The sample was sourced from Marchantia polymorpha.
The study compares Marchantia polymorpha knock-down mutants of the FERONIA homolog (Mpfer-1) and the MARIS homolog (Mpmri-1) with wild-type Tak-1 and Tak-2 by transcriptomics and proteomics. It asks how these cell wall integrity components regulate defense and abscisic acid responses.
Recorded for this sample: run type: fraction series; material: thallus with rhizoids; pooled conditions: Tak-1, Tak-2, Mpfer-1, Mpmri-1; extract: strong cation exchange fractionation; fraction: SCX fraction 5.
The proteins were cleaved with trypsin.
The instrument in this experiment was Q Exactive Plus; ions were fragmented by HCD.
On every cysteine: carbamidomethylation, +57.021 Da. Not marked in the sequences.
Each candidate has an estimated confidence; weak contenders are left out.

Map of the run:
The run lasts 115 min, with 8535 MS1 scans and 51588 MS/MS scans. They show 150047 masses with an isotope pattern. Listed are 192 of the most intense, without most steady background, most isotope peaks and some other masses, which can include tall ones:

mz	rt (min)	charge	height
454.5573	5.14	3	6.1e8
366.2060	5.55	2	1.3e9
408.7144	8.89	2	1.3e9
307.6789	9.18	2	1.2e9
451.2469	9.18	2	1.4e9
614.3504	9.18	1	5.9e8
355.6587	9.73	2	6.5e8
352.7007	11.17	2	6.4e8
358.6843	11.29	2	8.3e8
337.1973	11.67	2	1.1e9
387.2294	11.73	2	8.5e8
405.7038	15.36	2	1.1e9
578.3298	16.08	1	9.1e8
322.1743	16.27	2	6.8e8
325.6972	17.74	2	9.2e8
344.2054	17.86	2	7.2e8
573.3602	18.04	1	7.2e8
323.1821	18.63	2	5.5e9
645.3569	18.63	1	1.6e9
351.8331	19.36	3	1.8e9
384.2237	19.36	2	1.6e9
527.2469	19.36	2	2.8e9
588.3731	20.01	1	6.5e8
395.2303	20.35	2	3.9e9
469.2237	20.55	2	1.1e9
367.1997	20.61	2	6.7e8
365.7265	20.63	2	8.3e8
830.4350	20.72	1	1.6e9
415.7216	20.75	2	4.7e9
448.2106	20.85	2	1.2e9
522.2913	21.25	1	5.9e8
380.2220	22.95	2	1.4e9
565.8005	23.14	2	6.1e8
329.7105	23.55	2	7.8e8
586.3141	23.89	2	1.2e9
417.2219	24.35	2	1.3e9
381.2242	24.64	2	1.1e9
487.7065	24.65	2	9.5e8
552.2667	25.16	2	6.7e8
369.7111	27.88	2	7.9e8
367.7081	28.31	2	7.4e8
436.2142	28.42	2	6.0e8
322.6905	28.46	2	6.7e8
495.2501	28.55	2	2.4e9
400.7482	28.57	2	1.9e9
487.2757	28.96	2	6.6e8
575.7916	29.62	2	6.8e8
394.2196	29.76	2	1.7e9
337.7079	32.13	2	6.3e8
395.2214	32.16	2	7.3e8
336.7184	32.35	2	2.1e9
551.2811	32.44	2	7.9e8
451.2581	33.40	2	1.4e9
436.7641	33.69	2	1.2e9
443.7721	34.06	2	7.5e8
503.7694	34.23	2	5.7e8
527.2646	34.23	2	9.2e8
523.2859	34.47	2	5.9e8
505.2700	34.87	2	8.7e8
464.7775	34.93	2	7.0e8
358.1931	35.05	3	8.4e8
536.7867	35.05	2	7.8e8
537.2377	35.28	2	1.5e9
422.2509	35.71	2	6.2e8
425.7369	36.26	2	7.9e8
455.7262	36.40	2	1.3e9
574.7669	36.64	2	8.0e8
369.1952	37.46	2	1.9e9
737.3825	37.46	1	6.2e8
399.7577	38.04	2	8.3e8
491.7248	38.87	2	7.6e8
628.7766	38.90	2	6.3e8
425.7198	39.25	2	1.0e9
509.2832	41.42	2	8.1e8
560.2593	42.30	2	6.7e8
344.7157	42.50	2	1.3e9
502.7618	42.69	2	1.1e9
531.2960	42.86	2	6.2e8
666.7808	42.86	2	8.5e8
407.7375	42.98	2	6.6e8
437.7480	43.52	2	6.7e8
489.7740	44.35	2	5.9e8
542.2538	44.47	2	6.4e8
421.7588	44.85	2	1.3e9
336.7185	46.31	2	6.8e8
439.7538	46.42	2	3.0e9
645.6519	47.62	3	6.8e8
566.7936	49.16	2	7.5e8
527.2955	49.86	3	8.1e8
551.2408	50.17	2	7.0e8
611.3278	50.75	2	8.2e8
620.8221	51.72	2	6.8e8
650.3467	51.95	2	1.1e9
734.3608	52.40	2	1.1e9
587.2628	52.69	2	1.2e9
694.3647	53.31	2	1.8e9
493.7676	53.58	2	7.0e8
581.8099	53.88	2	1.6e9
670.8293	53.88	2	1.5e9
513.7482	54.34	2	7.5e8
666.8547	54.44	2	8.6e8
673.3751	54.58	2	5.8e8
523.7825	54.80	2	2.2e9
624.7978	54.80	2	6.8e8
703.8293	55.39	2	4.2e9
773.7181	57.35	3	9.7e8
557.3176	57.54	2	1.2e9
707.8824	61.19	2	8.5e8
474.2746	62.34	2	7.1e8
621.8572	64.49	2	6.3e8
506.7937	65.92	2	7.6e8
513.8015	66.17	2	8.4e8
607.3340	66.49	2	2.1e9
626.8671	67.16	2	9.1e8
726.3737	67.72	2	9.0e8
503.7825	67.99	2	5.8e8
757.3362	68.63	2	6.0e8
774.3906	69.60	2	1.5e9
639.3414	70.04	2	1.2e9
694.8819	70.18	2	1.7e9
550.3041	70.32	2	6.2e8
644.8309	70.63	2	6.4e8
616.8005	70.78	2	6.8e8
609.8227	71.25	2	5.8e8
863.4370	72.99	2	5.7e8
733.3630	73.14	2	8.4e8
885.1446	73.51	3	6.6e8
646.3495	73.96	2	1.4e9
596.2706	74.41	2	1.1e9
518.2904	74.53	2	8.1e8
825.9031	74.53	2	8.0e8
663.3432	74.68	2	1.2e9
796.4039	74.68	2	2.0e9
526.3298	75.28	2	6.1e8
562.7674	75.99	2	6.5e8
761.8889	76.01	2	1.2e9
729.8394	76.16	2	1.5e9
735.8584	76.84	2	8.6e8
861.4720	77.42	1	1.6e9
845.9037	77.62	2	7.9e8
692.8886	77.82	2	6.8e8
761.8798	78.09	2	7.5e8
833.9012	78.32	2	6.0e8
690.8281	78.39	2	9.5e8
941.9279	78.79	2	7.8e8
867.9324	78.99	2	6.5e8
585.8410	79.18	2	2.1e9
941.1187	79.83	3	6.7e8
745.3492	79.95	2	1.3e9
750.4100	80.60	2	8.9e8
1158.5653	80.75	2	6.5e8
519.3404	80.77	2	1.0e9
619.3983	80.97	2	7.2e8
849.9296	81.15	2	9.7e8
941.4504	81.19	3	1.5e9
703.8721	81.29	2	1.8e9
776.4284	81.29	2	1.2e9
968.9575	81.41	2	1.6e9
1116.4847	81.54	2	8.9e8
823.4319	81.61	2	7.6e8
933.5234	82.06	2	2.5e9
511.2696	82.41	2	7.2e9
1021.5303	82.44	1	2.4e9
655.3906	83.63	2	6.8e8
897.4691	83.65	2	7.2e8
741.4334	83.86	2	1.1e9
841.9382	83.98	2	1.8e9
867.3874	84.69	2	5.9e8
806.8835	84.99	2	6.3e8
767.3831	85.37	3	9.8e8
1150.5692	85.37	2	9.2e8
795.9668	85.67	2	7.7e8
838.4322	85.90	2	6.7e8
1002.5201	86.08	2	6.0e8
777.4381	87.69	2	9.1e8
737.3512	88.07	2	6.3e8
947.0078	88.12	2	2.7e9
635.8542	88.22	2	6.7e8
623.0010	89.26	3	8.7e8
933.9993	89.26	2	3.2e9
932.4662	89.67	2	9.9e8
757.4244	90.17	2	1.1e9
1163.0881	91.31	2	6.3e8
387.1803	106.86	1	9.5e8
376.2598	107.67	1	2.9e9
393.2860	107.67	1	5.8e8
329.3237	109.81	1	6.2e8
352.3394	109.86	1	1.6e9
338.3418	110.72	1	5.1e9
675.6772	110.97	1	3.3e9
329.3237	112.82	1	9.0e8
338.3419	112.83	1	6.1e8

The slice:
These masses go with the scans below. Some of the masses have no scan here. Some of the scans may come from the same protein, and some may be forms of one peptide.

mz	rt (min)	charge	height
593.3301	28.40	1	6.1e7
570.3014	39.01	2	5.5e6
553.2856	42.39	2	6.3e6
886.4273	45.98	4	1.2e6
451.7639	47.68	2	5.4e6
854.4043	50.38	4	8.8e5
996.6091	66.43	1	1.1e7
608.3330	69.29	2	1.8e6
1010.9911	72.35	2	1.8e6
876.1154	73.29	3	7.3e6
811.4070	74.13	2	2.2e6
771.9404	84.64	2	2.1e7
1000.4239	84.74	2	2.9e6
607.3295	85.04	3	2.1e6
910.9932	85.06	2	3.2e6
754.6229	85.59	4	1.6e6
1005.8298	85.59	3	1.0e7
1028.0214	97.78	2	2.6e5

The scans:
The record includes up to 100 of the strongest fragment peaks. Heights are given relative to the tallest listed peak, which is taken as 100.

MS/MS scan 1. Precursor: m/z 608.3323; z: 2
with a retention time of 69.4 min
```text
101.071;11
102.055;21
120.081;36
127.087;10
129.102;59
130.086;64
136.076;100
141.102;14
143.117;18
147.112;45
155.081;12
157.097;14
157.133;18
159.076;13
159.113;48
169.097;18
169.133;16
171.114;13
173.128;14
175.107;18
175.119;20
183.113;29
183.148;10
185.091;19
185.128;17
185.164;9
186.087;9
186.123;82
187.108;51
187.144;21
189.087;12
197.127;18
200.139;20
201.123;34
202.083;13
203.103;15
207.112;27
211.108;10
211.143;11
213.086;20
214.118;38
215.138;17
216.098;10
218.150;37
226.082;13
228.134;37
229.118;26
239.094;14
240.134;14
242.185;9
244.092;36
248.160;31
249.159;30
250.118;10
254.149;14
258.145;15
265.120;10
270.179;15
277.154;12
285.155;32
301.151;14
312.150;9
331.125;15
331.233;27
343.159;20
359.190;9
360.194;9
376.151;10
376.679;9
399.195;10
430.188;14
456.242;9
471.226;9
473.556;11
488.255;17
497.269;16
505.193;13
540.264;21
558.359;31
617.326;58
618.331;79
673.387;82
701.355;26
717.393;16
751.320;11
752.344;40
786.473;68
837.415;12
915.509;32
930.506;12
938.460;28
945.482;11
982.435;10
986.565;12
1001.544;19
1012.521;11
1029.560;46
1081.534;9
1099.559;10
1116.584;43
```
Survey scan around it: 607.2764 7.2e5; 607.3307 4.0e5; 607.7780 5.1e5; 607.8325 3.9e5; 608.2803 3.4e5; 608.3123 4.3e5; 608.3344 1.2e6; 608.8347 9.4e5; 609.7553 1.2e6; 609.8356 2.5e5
Sequence: VSNEIDNILAK
Conf.: near certain
Marked peaks: 102.055 immonium E, 129.102 y1-H2O+, 130.086 y1-NH3+, 147.112 y1+, 159.113 a2+, 169.097 b2-H2O+, 187.108 b2+, 200.139 y2-H2O+, 201.123 y2-NH3+, 218.150 y2+, 301.151 b3+, 331.125 int SNE, 331.233 y3+, 343.159 int IDN, 430.188 b4+, 456.242 int IDNI, 558.359 y5+, 673.387 y6+, 786.473 y7+, 915.509 y8+, 1012.521 y9-NH3+, 1029.560 y9+, 1099.559 y10-NH3+, 1116.584 y10+

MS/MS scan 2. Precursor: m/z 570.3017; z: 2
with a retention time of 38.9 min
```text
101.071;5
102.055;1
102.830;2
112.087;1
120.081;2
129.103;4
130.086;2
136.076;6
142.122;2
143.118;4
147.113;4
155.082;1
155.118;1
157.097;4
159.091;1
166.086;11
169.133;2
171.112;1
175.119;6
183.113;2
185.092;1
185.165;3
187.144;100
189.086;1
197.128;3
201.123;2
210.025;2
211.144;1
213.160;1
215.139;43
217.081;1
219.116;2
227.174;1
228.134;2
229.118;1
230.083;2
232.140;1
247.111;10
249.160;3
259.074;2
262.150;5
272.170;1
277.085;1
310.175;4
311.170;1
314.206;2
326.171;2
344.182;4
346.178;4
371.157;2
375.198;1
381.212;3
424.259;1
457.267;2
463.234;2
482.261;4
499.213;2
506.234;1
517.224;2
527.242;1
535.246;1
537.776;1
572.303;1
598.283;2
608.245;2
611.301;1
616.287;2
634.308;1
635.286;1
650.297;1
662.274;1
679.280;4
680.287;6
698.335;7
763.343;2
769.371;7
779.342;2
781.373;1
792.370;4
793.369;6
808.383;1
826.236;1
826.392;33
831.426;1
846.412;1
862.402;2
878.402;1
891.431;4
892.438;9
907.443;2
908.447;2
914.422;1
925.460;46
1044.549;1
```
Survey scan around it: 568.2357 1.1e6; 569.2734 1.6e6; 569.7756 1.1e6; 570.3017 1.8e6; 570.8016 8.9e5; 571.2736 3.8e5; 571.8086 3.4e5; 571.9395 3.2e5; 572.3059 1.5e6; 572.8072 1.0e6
Sequence: TIVGASETAYK
Conf.: near certain
Marked peaks: 102.055 immonium E, 129.103 y1-H2O+, 130.086 y1-NH3+, 136.076 immonium Y, 147.113 y1+, 157.097 int VG, 185.165 int IV-CO, 187.144 a2+, 189.086 int SE-CO, 197.128 b2-H2O+, 213.160 int IV, 215.139 b2+, 217.081 int SE, 228.134 int VGA, 310.175 y2+, 314.206 b3+, 381.212 y3+, 424.259 b5-H2O+, 463.234 y9++, 482.261 y4+, 611.301 y5+, 698.335 y6+, 769.371 y7+, 808.383 y8-H2O+, 826.392 y8+, 907.443 y9-H2O+, 908.447 y9-H2O+ isotope, 925.460 y9+
Probably co-isolated: VM[+15.9949]VIACADSR, 2+, precursor 569.27. Ions: 175.119 y1+, 247.111 b2+, 262.150 y2+, 346.178 b3+, 608.245 y5+, 679.280 y6+, 792.370 y7+, 891.431 y8+

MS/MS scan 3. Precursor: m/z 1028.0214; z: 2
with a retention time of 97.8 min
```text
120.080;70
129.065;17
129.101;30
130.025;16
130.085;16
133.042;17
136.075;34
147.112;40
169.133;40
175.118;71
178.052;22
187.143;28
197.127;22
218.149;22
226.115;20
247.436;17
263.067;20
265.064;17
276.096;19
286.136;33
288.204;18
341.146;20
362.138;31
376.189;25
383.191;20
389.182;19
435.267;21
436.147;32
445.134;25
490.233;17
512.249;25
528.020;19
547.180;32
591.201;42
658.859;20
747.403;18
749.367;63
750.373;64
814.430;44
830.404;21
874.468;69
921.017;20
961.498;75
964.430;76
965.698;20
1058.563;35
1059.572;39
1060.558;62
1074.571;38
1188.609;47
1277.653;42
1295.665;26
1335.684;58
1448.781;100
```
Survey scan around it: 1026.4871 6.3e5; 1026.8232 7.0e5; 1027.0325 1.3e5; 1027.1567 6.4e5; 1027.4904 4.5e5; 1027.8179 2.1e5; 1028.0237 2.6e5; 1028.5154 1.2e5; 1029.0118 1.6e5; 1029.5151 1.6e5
Sequence: no reliable match

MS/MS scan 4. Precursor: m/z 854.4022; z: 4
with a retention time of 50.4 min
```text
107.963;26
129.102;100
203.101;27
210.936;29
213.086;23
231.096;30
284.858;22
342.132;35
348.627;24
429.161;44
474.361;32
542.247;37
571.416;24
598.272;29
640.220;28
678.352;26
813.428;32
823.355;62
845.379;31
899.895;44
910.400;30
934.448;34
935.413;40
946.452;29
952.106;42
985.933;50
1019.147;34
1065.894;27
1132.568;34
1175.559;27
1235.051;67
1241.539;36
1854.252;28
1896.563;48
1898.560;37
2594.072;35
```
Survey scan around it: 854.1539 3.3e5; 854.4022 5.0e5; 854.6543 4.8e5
Sequence: ETESIASVKPSAATATAGEDKEAASTSTETEESK with an M+1 precursor
Conf.: toss-up
Marked peaks: 129.102 y1-H2O+, 203.101 a2+, 213.086 b2-H2O+, 231.096 b2+, 342.132 b3-H2O+, 429.161 b4-H2O+, 542.247 b5-H2O+, 823.355 y7+, 899.895 y17++, 910.400 y8+, 935.413 y18++, 952.106 y29+++, 985.933 y19++, 1235.051 y25++

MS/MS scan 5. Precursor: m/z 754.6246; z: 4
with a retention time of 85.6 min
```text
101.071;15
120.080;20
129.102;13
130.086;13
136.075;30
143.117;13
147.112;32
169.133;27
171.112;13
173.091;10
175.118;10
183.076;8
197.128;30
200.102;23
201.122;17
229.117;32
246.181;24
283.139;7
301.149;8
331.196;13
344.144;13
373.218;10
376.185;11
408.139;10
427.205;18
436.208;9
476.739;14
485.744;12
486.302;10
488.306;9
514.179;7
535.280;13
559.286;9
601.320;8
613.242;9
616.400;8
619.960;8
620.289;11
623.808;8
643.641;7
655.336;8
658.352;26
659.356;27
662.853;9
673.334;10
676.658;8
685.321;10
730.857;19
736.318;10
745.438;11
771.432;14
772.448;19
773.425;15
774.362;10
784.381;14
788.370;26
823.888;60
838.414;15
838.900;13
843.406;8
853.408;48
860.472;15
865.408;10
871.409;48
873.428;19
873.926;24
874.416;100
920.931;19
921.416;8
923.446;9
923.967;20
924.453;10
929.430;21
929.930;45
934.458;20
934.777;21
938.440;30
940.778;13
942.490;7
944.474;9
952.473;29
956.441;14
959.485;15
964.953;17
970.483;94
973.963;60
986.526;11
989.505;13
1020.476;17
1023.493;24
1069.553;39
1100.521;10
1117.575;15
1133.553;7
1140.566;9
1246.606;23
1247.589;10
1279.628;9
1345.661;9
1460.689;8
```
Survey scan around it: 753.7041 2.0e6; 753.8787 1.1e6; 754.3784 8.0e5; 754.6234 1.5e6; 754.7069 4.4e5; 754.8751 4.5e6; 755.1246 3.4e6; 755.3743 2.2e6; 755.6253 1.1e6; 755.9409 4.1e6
Sequence: VPPPTYESVVAQTADDVEQEDEKEIVK
Conf.: very likely
Other contenders: PVPPTYESVVAQTADDVEQEDEKEIVK, long shot
The order of two neighbouring residues is in doubt.
Marked peaks (top candidate): 101.071 immonium Q, 129.102 y1-H2O+, 130.086 y1-NH3+, 136.075 immonium Y, 143.117 int VA-CO, 147.112 y1+, 169.133 a2+, 171.112 int VA, 173.091 int TA, 197.128 b2+, 200.102 int AQ, 201.122 int VE-CO, 229.117 int VE, 246.181 y2+, 283.139 int AQT-H2O, 301.149 int AQT, 344.144 int DVE, 373.218 b4-H2O+, 488.306 y4+, 559.286 y9++, 616.400 y5+, 623.808 y10++, 655.336 b6+, 673.334 y11++, 685.321 int PPPTYE, 730.857 y12++, 745.438 y6+, 784.381 b7+, 788.370 y13++, 823.888 y14++, 853.408 b8-H2O+, 860.472 y7+, 865.408 y15-H2O++, 871.409 b8+, 874.416 y15++, 929.430 y16-H2O++, 929.930 y16-NH3++, 938.440 y16++, 942.490 a9+, 952.473 b9-H2O+, 964.953 y17-H2O++, 970.483 b9+, 973.963 y17++, 989.505 y8+, 1023.493 y18++, 1069.553 b10+, 1117.575 y9+, 1246.606 y10+, 1345.661 y11+, 1460.689 y12+

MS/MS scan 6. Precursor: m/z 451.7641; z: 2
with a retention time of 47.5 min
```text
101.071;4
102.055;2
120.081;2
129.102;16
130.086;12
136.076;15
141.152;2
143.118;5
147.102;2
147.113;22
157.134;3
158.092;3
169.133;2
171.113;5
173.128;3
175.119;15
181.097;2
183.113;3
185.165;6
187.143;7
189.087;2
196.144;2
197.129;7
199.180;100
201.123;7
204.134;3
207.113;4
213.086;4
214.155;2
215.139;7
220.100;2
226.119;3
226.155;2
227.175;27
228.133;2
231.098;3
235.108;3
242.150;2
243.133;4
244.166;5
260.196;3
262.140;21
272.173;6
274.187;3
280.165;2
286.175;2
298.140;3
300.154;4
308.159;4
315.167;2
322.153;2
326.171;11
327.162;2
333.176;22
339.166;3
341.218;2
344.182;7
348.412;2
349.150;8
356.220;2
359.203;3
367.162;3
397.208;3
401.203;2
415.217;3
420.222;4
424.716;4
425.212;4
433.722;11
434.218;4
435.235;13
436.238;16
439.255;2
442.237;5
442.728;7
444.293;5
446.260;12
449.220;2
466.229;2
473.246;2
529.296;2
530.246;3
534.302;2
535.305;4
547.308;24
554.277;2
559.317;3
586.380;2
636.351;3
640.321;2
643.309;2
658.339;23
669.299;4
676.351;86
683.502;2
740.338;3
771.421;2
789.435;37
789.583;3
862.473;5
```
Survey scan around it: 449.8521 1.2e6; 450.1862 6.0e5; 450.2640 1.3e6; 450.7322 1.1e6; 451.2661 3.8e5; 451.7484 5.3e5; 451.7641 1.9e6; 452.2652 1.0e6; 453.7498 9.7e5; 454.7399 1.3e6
Sequence: LLETLADK
Conf.: near certain
Marked peaks: 102.055 immonium E, 129.102 y1-H2O+, 130.086 y1-NH3+, 147.113 y1+, 187.143 int TL-CO, 197.129 int TL-H2O, 199.180 a2+, 213.086 int ET-H2O, 215.139 int TL, 227.175 b2+, 231.098 int ET, 243.133 int LE, 262.140 y2+, 286.175 int TLA, 300.154 int LAD, 315.167 y3-H2O+, 326.171 int LET-H2O, 333.176 y3+, 344.182 int LET, 356.220 b3+, 401.203 int TLAD, 415.217 int ETLA, 439.255 b4-H2O+, 446.260 y4+, 529.296 y5-H2O+, 547.308 y5+, 658.339 y6-H2O+, 676.351 y6+, 771.421 y7-H2O+, 789.435 y7+

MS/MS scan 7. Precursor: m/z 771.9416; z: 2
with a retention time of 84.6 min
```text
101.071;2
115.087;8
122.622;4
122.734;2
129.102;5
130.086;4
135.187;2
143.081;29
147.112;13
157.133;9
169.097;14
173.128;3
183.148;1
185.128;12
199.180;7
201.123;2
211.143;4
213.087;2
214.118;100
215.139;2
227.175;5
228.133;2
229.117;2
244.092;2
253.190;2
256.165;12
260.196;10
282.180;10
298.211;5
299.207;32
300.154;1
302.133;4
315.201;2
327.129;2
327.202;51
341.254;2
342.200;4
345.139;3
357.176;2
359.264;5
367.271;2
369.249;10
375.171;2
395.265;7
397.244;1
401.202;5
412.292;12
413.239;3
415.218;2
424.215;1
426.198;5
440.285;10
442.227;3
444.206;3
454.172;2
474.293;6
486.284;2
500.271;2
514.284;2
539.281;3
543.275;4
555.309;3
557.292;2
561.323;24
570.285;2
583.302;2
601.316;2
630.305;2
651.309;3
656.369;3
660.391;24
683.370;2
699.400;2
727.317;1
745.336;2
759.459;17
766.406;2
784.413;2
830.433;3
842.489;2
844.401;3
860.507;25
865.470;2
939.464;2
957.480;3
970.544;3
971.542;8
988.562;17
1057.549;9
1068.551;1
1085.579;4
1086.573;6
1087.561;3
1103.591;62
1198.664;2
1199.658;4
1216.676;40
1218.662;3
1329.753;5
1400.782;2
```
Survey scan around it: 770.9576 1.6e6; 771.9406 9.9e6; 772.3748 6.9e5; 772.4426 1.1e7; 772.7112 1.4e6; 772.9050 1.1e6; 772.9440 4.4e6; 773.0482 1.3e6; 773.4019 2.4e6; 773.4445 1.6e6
Sequence: AAALLDQTVVSDVIK
Conf.: near certain
Marked peaks: 101.071 immonium Q, 115.087 a2+, 129.102 y1-H2O+, 130.086 y1-NH3+, 143.081 b2+, 147.112 y1+, 157.133 int AL-CO, 173.128 int TV-CO, 185.128 int AL, 199.180 int LL-CO, 201.123 int TV, 214.118 b3+, 227.175 int LL, 229.117 int LD, 244.092 int DQ, 256.165 int AAL, 260.196 y2+, 298.211 int ALL, 299.207 a4+, 302.133 int VSD, 327.129 int DQT-H2O, 327.202 b4+, 341.254 y3-H2O+, 342.200 int LLD, 345.139 int DQT, 357.176 int LDQ, 359.264 y3+, 369.249 int AALL, 401.202 int VVSD, 412.292 a5+, 413.239 int ALLD, 415.218 int SDVI, 440.285 b5+, 444.206 int DQTV, 474.293 y4+, 555.309 b6+, 561.323 y5+, 660.391 y6+, 683.370 b7+, 759.459 y7+, 766.406 b8-H2O+, 784.413 b8+, 842.489 y8-H2O+, 860.507 y8+, 865.470 b9-H2O+, 971.542 y9-NH3+, 988.562 y9+, 1085.579 y10-H2O+, 1086.573 y10-NH3+, 1103.591 y10+, 1198.664 y11-H2O+, 1199.658 y11-NH3+, 1216.676 y11+, 1329.753 y12+

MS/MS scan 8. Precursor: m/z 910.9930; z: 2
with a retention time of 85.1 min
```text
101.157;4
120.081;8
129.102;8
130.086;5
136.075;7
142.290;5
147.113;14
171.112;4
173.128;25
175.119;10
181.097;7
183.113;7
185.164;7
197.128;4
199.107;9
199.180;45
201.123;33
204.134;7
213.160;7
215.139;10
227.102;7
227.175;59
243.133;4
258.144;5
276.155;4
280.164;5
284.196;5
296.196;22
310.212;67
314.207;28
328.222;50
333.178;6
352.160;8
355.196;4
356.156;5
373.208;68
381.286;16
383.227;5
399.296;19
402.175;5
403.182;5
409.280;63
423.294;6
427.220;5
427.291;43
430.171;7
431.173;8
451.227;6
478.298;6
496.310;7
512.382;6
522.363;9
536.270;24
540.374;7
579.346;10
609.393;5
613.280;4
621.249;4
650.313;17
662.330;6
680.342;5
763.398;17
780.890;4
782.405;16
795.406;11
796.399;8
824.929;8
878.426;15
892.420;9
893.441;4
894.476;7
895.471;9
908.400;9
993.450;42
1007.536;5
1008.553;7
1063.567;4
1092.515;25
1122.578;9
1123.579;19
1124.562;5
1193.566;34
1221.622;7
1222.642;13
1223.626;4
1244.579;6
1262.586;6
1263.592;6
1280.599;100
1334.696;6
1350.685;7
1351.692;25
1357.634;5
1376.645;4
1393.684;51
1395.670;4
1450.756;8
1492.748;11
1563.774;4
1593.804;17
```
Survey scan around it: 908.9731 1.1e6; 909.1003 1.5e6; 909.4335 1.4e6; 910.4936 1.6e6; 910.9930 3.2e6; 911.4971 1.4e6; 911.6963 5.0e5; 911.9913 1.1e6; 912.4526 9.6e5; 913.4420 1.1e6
Sequence: ILTVISTVDDLNYPEK with an M+1 precursor
Conf.: near certain
Marked peaks: 129.102 y1-H2O+, 130.086 y1-NH3+, 136.075 immonium Y, 147.113 y1+, 173.128 int TV-CO, 183.113 int TV-H2O, 185.164 int VI-CO, 197.128 int LT-H2O, 199.107 int PE-CO, 199.180 a2+, 201.123 int TV, 213.160 int VI, 215.139 int LT, 227.102 int PE, 227.175 b2+, 258.144 y2-H2O+, 276.155 y2+, 296.196 int LTV-H2O, 310.212 b3-H2O+, 314.207 int LTV, 328.222 b3+, 355.196 y3-H2O+, 373.208 y3+, 399.296 a4+, 403.182 int STVD, 409.280 b4-H2O+, 427.291 b4+, 431.173 int TVDD, 512.382 a5+, 522.363 b5-H2O+, 536.270 y4+, 540.374 b5+, 609.393 b6-H2O+, 650.313 y5+, 763.398 y6+, 878.426 y7+, 993.450 y8+, 1092.515 y9+, 1193.566 y10+, 1262.586 y11-H2O+, 1263.592 y11-H2O+ isotope, 1280.599 y11+, 1376.645 y12-NH3+, 1393.684 y12+, 1492.748 y13+, 1593.804 y14+

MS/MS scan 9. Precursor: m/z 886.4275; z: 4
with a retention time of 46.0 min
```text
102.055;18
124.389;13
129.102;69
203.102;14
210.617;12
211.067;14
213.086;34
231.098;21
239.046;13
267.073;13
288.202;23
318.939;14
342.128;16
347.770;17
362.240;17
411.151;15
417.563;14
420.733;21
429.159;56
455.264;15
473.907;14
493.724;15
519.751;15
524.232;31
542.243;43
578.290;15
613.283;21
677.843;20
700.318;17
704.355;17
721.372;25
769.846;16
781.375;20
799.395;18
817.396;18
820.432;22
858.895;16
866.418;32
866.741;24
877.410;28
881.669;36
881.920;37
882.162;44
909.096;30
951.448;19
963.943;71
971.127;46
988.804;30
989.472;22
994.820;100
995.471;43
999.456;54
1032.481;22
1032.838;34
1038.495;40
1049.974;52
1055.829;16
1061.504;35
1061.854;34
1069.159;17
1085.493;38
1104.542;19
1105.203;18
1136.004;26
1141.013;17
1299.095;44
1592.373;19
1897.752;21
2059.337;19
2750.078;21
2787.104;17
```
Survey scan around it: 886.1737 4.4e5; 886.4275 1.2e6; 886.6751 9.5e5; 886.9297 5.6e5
Sequence: ETESIASVKPSAATATAGEDKEAASTSTETEESKK with an M+1 precursor
Conf.: very likely
Marked peaks: 102.055 a1+, 129.102 y1-H2O+, 203.102 a2+, 213.086 b2-H2O+, 231.098 b2+, 342.128 b3-H2O+, 362.240 y3+, 429.159 b4-H2O+, 519.751 y9++, 542.243 b5-H2O+, 613.283 b6-H2O+, 677.843 b14-H2O++, 700.318 y20+++, 704.355 y6-NH3+, 721.372 y6+, 781.375 y23+++, 799.395 b8-H2O+, 817.396 b8+, 866.418 y26+++, 881.669 parent-H2O++++, 881.920 parent-NH3++++, 909.096 y27+++, 951.448 y8+, 963.943 y18++, 971.127 y29+++, 994.820 y30+++, 999.456 y19++, 1038.495 y9+, 1049.974 y20++, 1061.504 y32+++, 1085.493 y21++, 1104.542 y33+++, 1299.095 y26++

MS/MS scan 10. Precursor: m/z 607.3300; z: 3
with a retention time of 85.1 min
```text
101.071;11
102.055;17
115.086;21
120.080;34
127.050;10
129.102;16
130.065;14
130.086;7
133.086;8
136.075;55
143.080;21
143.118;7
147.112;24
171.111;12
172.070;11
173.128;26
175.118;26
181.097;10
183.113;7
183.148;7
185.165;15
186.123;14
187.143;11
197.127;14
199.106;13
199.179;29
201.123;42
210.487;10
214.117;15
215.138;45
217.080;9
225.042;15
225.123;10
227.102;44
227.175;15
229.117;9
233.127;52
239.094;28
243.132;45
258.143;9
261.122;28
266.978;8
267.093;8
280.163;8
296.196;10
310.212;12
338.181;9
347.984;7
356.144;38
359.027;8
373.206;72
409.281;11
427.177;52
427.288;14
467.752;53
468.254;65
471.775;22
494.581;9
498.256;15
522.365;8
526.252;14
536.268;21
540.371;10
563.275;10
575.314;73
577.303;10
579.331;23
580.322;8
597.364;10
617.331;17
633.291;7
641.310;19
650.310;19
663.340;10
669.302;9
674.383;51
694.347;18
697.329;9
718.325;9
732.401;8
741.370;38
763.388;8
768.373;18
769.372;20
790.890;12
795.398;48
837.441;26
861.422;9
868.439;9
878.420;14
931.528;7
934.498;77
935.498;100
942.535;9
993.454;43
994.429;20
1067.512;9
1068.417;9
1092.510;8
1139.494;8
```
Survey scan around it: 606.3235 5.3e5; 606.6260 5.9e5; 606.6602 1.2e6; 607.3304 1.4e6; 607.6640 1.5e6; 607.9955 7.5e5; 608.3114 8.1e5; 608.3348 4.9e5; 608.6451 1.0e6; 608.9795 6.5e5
Sequence: ILTVISTVDDLNYPEK
Conf.: near certain
Marked peaks: 102.055 immonium E, 129.102 y1-H2O+, 130.065 y2-NH3++, 130.086 y1-NH3+, 136.075 immonium Y, 147.112 y1+, 199.179 a2+, 227.175 b2+, 258.143 y2-H2O+, 310.212 b3-H2O+, 373.206 y3+, 409.281 b4-H2O+, 427.288 b4+, 498.256 y13+++, 522.365 b5-H2O+, 536.268 y4+, 540.371 b5+, 633.291 y5-NH3+, 650.310 y5+, 763.388 y6+, 878.420 y7+, 942.535 b9+, 993.454 y8+, 1092.510 y9+

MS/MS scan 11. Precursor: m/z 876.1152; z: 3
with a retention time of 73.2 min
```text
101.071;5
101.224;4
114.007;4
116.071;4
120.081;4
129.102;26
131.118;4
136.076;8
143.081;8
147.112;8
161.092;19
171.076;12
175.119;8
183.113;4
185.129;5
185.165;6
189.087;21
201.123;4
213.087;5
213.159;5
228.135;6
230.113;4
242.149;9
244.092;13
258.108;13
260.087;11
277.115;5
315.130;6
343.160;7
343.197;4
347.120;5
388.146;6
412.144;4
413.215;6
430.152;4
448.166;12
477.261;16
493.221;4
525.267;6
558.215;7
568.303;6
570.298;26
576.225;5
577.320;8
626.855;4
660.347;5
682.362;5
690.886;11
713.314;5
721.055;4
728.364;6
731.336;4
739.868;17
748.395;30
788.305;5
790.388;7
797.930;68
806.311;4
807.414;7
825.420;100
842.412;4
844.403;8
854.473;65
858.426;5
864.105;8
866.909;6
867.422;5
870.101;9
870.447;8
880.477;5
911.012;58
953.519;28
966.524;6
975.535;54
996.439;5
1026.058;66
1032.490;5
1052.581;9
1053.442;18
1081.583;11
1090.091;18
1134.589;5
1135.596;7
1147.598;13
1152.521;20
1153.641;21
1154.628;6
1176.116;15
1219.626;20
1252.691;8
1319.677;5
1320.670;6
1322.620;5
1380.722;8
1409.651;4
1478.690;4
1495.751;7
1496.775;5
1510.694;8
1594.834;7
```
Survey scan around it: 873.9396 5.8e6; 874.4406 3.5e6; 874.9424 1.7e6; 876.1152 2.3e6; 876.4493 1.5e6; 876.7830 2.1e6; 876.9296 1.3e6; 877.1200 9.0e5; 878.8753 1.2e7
Sequence: TSSGDQTELIVDQVTVKPSAPPSNR
Conf.: near certain
Marked peaks: 101.071 immonium Q, 161.092 a2+, 171.076 b2-H2O+, 175.119 y1+, 183.113 int VT-H2O, 185.165 int IV-CO, 189.087 b2+, 201.123 int VT, 213.159 int IV, 228.135 int QV, 230.113 int QT, 244.092 int DQ, 258.108 b3-H2O+, 260.087 int SGD, 315.130 b4-H2O+, 343.160 int VDQ, 347.120 int SSGD, 388.146 int SGDQ, 413.215 y8++, 430.152 b5-H2O+, 448.166 b5+, 477.261 y9++, 558.215 b6-H2O+, 570.298 y5+, 576.225 b6+, 577.320 y11++, 626.855 y12++, 682.362 y13-NH3++, 690.886 y13++, 728.364 y7+, 748.395 y14++, 788.305 b8-H2O+, 797.930 y15++, 806.311 b8+, 807.414 y8-H2O+, 825.420 y8+, 854.473 y16++, 870.101 parent-H2O+++, 870.447 parent-NH3+++, 911.012 y17++, 953.519 y9+, 966.524 y18-H2O++, 975.535 y18++, 1026.058 y19++, 1032.490 b10+, 1052.581 y10+, 1081.583 y20-NH3++, 1090.091 y20++, 1147.598 y21++, 1153.641 y11+, 1176.116 y22++, 1219.626 y23++, 1252.691 y12+, 1594.834 y15+

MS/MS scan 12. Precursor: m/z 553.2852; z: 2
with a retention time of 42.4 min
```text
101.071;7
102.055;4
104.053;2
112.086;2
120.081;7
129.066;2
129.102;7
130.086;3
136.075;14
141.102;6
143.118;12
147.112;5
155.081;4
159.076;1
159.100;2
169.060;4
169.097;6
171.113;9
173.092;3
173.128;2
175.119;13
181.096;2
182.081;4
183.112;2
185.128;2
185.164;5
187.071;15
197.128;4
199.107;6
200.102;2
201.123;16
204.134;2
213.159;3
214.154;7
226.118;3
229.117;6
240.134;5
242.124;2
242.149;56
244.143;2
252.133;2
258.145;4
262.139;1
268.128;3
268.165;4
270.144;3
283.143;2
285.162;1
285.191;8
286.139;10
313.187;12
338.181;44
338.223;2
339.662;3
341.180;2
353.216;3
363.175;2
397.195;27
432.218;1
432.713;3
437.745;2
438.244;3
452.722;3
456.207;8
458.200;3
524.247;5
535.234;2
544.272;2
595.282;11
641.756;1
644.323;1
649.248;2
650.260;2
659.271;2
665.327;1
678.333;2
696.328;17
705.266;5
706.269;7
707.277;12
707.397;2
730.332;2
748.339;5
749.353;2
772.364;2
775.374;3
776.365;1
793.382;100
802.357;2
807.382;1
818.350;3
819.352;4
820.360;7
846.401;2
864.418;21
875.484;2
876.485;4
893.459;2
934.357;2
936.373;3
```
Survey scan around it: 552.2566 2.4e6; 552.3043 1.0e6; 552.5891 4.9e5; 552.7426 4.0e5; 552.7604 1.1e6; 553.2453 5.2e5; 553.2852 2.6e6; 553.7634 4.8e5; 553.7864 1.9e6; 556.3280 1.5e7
Sequence: AGIAPTAADYR
Conf.: near certain
Marked peaks: 101.071 a2+, 112.086 immonium R-NH3, 129.066 b2+, 136.075 immonium Y, 141.102 int AP-CO, 143.118 int GI-CO, 155.081 int TA-H2O, 159.076 int AD-CO, 169.097 int AP, 171.113 int GI, 173.092 int TA, 175.119 y1+, 181.096 int PT-H2O, 185.128 int IA, 187.071 int AD, 199.107 int PT, 214.154 a3+, 242.149 b3+, 252.133 int APT-H2O, 270.144 int APT, 285.191 a4+, 313.187 b4+, 338.181 y2+, 339.662 y6-H2O++, 341.180 int APTA, 397.195 y7++, 432.713 y8++, 456.207 int PTAAD, 524.247 y4+, 595.282 y5+, 696.328 y6+, 775.374 y7-H2O+, 793.382 y7+, 846.401 y8-H2O+, 864.418 y8+

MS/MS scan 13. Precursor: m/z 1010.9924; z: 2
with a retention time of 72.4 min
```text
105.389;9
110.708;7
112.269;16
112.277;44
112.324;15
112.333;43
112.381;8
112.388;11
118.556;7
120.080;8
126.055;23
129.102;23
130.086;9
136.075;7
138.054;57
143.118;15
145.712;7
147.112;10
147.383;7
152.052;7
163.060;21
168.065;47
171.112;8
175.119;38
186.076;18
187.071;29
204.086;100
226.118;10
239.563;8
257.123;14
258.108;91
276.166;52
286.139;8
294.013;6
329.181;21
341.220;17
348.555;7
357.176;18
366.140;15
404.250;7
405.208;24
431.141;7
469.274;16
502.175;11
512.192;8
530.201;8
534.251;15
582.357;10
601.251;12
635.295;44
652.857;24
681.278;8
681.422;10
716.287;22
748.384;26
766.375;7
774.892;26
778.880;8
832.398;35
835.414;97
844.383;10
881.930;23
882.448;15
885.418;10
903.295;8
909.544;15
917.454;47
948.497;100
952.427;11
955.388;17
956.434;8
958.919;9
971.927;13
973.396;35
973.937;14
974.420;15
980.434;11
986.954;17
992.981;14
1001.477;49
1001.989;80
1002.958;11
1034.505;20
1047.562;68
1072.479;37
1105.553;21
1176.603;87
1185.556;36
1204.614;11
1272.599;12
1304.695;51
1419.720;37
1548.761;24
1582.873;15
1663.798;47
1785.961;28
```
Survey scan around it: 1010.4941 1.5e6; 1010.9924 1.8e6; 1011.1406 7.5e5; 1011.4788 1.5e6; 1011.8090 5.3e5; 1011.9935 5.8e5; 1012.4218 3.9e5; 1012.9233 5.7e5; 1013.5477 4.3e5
Sequence: GEAVDEDKEVLSLTEETR with an M+1 precursor
Conf.: near certain
Marked peaks: 143.118 int AV-CO, 171.112 int AV, 175.119 y1+, 187.071 b2+, 258.108 b3+, 276.166 y2+, 286.139 int AVD, 329.181 a4+, 357.176 b4+, 405.208 y3+, 534.251 y4+, 601.251 b6+, 635.295 y5+, 652.857 y11++, 716.287 b7+, 748.384 y6+, 766.375 y13-NH3++, 774.892 y13++, 832.398 y14++, 835.414 y7+, 844.383 b8+, 881.930 y15++, 917.454 y16++, 948.497 y8+, 955.388 b9-H2O+, 973.396 b9+, 1001.477 parent-H2O++, 1001.989 parent-NH3++, 1047.562 y9+, 1072.479 b10+, 1176.603 y10+, 1185.556 b11+, 1272.599 b12+, 1304.695 y11+, 1419.720 y12+, 1548.761 y13+, 1663.798 y14+

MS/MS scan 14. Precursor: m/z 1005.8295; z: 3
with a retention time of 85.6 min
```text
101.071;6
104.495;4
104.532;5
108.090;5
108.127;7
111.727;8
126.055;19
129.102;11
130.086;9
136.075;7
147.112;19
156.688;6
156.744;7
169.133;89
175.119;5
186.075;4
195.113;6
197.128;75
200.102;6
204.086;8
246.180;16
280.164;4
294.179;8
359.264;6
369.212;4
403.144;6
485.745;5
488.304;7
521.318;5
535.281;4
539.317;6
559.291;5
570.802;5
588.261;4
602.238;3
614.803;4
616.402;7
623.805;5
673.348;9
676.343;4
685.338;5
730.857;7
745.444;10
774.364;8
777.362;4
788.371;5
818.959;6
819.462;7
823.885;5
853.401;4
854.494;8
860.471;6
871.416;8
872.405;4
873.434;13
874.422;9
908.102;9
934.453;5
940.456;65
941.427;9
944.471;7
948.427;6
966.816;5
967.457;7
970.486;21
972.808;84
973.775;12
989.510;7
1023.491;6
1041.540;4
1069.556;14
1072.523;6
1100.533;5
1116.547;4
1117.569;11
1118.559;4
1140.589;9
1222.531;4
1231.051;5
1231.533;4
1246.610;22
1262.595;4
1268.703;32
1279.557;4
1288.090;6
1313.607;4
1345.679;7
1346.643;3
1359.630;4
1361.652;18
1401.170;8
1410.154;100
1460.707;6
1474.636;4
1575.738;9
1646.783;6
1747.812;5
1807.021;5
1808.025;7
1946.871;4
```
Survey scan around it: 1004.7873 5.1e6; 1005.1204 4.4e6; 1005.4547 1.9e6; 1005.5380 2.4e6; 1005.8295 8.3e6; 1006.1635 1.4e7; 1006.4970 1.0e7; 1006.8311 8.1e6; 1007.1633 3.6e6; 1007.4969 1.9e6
Same neutral mass as scan 5, at another charge and at about the same time. Recurring here: that scan's y11+, y11++, y12+, y12++, y13++, y14++, y15++ and y18++.
Sequence: VPPPTYESVVAQTADDVEQEDEKEIVK
Conf.: near certain
Marked peaks: 101.071 immonium Q, 129.102 y1-H2O+, 130.086 y1-NH3+, 136.075 immonium Y, 147.112 y1+, 169.133 a2+, 195.113 int PP, 197.128 b2+, 200.102 int AQ, 246.180 y2+, 294.179 b3+, 359.264 y3+, 403.144 int TADD, 488.304 y4+, 559.291 y9++, 588.261 int PPTYE, 614.803 y10-H2O++, 616.402 y5+, 623.805 y10++, 673.348 y11++, 730.857 y12++, 745.444 y6+, 788.371 y13++, 823.885 y14++, 853.401 b8-H2O+, 860.471 y7+, 871.416 b8+, 874.422 y15++, 908.102 y24+++, 940.456 y25+++, 970.486 b9+, 972.808 y26+++, 989.510 y8+, 1023.491 y18++, 1069.556 b10+, 1100.533 y9-NH3+, 1116.547 y20++, 1117.569 y9+, 1140.589 b11+, 1246.610 y10+, 1262.595 y22++, 1345.679 y11+, 1361.652 y24++, 1401.170 y25-H2O++, 1460.707 y12+, 1575.738 y13+, 1646.783 y14+, 1747.812 y15+

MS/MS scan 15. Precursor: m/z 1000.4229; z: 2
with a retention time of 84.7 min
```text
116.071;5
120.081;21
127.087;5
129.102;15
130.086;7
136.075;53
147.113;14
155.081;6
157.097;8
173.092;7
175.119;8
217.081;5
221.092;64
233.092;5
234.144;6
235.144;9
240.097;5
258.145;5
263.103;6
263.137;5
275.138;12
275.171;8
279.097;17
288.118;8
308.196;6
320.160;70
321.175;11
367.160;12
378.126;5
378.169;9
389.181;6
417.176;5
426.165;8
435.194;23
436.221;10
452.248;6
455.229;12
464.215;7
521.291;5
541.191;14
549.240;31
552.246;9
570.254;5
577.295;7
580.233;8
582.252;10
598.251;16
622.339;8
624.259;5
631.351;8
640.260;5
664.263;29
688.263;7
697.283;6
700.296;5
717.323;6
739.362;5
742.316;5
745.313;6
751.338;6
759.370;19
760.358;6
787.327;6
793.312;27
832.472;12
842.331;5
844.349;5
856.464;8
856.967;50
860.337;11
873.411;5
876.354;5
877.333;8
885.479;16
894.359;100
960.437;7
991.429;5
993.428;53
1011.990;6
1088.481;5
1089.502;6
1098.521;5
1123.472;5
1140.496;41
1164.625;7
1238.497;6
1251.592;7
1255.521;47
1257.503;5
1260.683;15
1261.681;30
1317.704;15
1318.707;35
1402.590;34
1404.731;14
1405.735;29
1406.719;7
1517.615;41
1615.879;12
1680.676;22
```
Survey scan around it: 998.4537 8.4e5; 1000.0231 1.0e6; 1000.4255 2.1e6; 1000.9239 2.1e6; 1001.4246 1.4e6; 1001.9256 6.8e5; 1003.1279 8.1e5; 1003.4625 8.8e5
Sequence: YGVYDFDFVTEDNCQK
Conf.: near certain
Marked peaks: 120.081 immonium F, 129.102 y1-H2O+, 130.086 y1-NH3+, 136.075 immonium Y, 147.113 y1+, 157.097 int GV, 221.092 b2+, 235.144 int VY-CO, 258.145 y2-NH3+, 263.103 int DF, 263.137 int VY, 275.171 y2+, 279.097 int YD, 320.160 b3+, 378.126 int DFD, 426.165 int YDF, 541.191 int YDFD, 549.240 y4+, 570.254 a5+, 580.233 b5-H2O+, 598.251 b5+, 664.263 y5+, 717.323 a6+, 745.313 b6+, 793.312 y6+, 842.331 b7-H2O+, 860.337 b7+, 876.354 y7-H2O+, 877.333 y7-NH3+, 894.359 y7+, 993.428 y8+, 1123.472 y9-NH3+, 1140.496 y9+, 1238.497 y10-NH3+, 1255.521 y10+, 1402.590 y11+, 1517.615 y12+, 1680.676 y13+

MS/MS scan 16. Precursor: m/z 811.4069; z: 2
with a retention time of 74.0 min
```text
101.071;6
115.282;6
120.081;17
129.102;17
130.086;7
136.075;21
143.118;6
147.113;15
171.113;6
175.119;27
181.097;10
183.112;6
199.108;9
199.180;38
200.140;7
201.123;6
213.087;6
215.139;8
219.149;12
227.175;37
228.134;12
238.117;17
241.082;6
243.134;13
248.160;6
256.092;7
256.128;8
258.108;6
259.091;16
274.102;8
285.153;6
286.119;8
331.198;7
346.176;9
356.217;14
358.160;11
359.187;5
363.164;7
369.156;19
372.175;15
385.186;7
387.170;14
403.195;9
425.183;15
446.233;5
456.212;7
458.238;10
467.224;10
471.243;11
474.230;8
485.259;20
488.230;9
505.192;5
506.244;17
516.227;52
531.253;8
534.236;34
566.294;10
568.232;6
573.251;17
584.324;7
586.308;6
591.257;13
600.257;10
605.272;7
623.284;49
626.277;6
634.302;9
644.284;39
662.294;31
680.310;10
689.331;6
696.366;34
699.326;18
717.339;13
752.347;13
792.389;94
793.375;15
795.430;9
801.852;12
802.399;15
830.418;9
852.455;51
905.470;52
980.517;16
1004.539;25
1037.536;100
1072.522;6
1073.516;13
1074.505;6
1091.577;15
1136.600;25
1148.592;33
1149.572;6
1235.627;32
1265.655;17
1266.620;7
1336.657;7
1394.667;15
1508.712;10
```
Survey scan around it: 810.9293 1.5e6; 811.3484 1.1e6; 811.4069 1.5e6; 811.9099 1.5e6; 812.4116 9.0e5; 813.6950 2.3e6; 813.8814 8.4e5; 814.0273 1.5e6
Sequence: unidentified

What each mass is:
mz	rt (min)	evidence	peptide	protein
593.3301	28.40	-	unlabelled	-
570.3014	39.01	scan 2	TIVGASETAYK	Uncharacterized protein (A0A176WEQ2)
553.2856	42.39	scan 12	AGIAPTAADYR	Uncharacterized protein (A0A176WEQ2)
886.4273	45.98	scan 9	ETESIASVKPSAATATAGEDKEAASTSTETEESKK with an M+1 precursor	Uncharacterized protein (A0A176VES5)
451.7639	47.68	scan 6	LLETLADK	Electron transfer flavoprotein subunit alpha (A0A176VN82)
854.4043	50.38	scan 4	ETESIASVKPSAATATAGEDKEAASTSTETEESK with an M+1 precursor (uncertain)	Uncharacterized protein (A0A176VES5), if the peptide is right
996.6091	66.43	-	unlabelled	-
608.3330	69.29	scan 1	VSNEIDNILAK	CRAL-TRIO domain-containing protein (A0A2R6X871)
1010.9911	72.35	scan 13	GEAVDEDKEVLSLTEETR with an M+1 precursor	Uncharacterized protein (A0A176VES5)
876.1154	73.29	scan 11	TSSGDQTELIVDQVTVKPSAPPSNR	Uncharacterized protein (A0A176VES5)
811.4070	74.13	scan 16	unlabelled	-
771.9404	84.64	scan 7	AAALLDQTVVSDVIK	Electron transfer flavoprotein subunit alpha (A0A176VN82)
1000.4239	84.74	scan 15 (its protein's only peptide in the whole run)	YGVYDFDFVTEDNCQK	ADF-H domain-containing protein (A0A176W9W4) (rests on one peptide)
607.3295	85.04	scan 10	ILTVISTVDDLNYPEK	CRAL-TRIO domain-containing protein (A0A2R6X871)
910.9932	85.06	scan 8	ILTVISTVDDLNYPEK with an M+1 precursor	CRAL-TRIO domain-containing protein (A0A2R6X871)
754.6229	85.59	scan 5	VPPPTYESVVAQTADDVEQEDEKEIVK	Uncharacterized protein (A0A176VES5)
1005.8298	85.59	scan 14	VPPPTYESVVAQTADDVEQEDEKEIVK	Uncharacterized protein (A0A176VES5)
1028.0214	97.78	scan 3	unlabelled	-

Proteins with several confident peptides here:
- Scans 1, 8 and 10: 2 peptides of CRAL-TRIO domain-containing protein (MARPO_0030s0043, A0A2R6X871). These scans cover residues 82-92 and 188-203 of its 382 residues.
- Scans 2 and 12: 2 peptides of Uncharacterized protein (AXG93_2265s1140, A0A176WEQ2). These scans cover residues 64-74 and 192-202 of its 204 residues.
- Scans 5, 9, 11, 13 and 14: 4 peptides of Uncharacterized protein (AXG93_4129s1180, A0A176VES5). These scans cover residues 220-246, 382-399, 455-489 and 508-532 of its 588 residues. Scan 4 may belong here too.
- Scans 6 and 7: 2 peptides of Electron transfer flavoprotein subunit alpha (AXG93_1160s1170, A0A176VN82). These scans cover residues 135-149 and 251-258 of its 356 residues.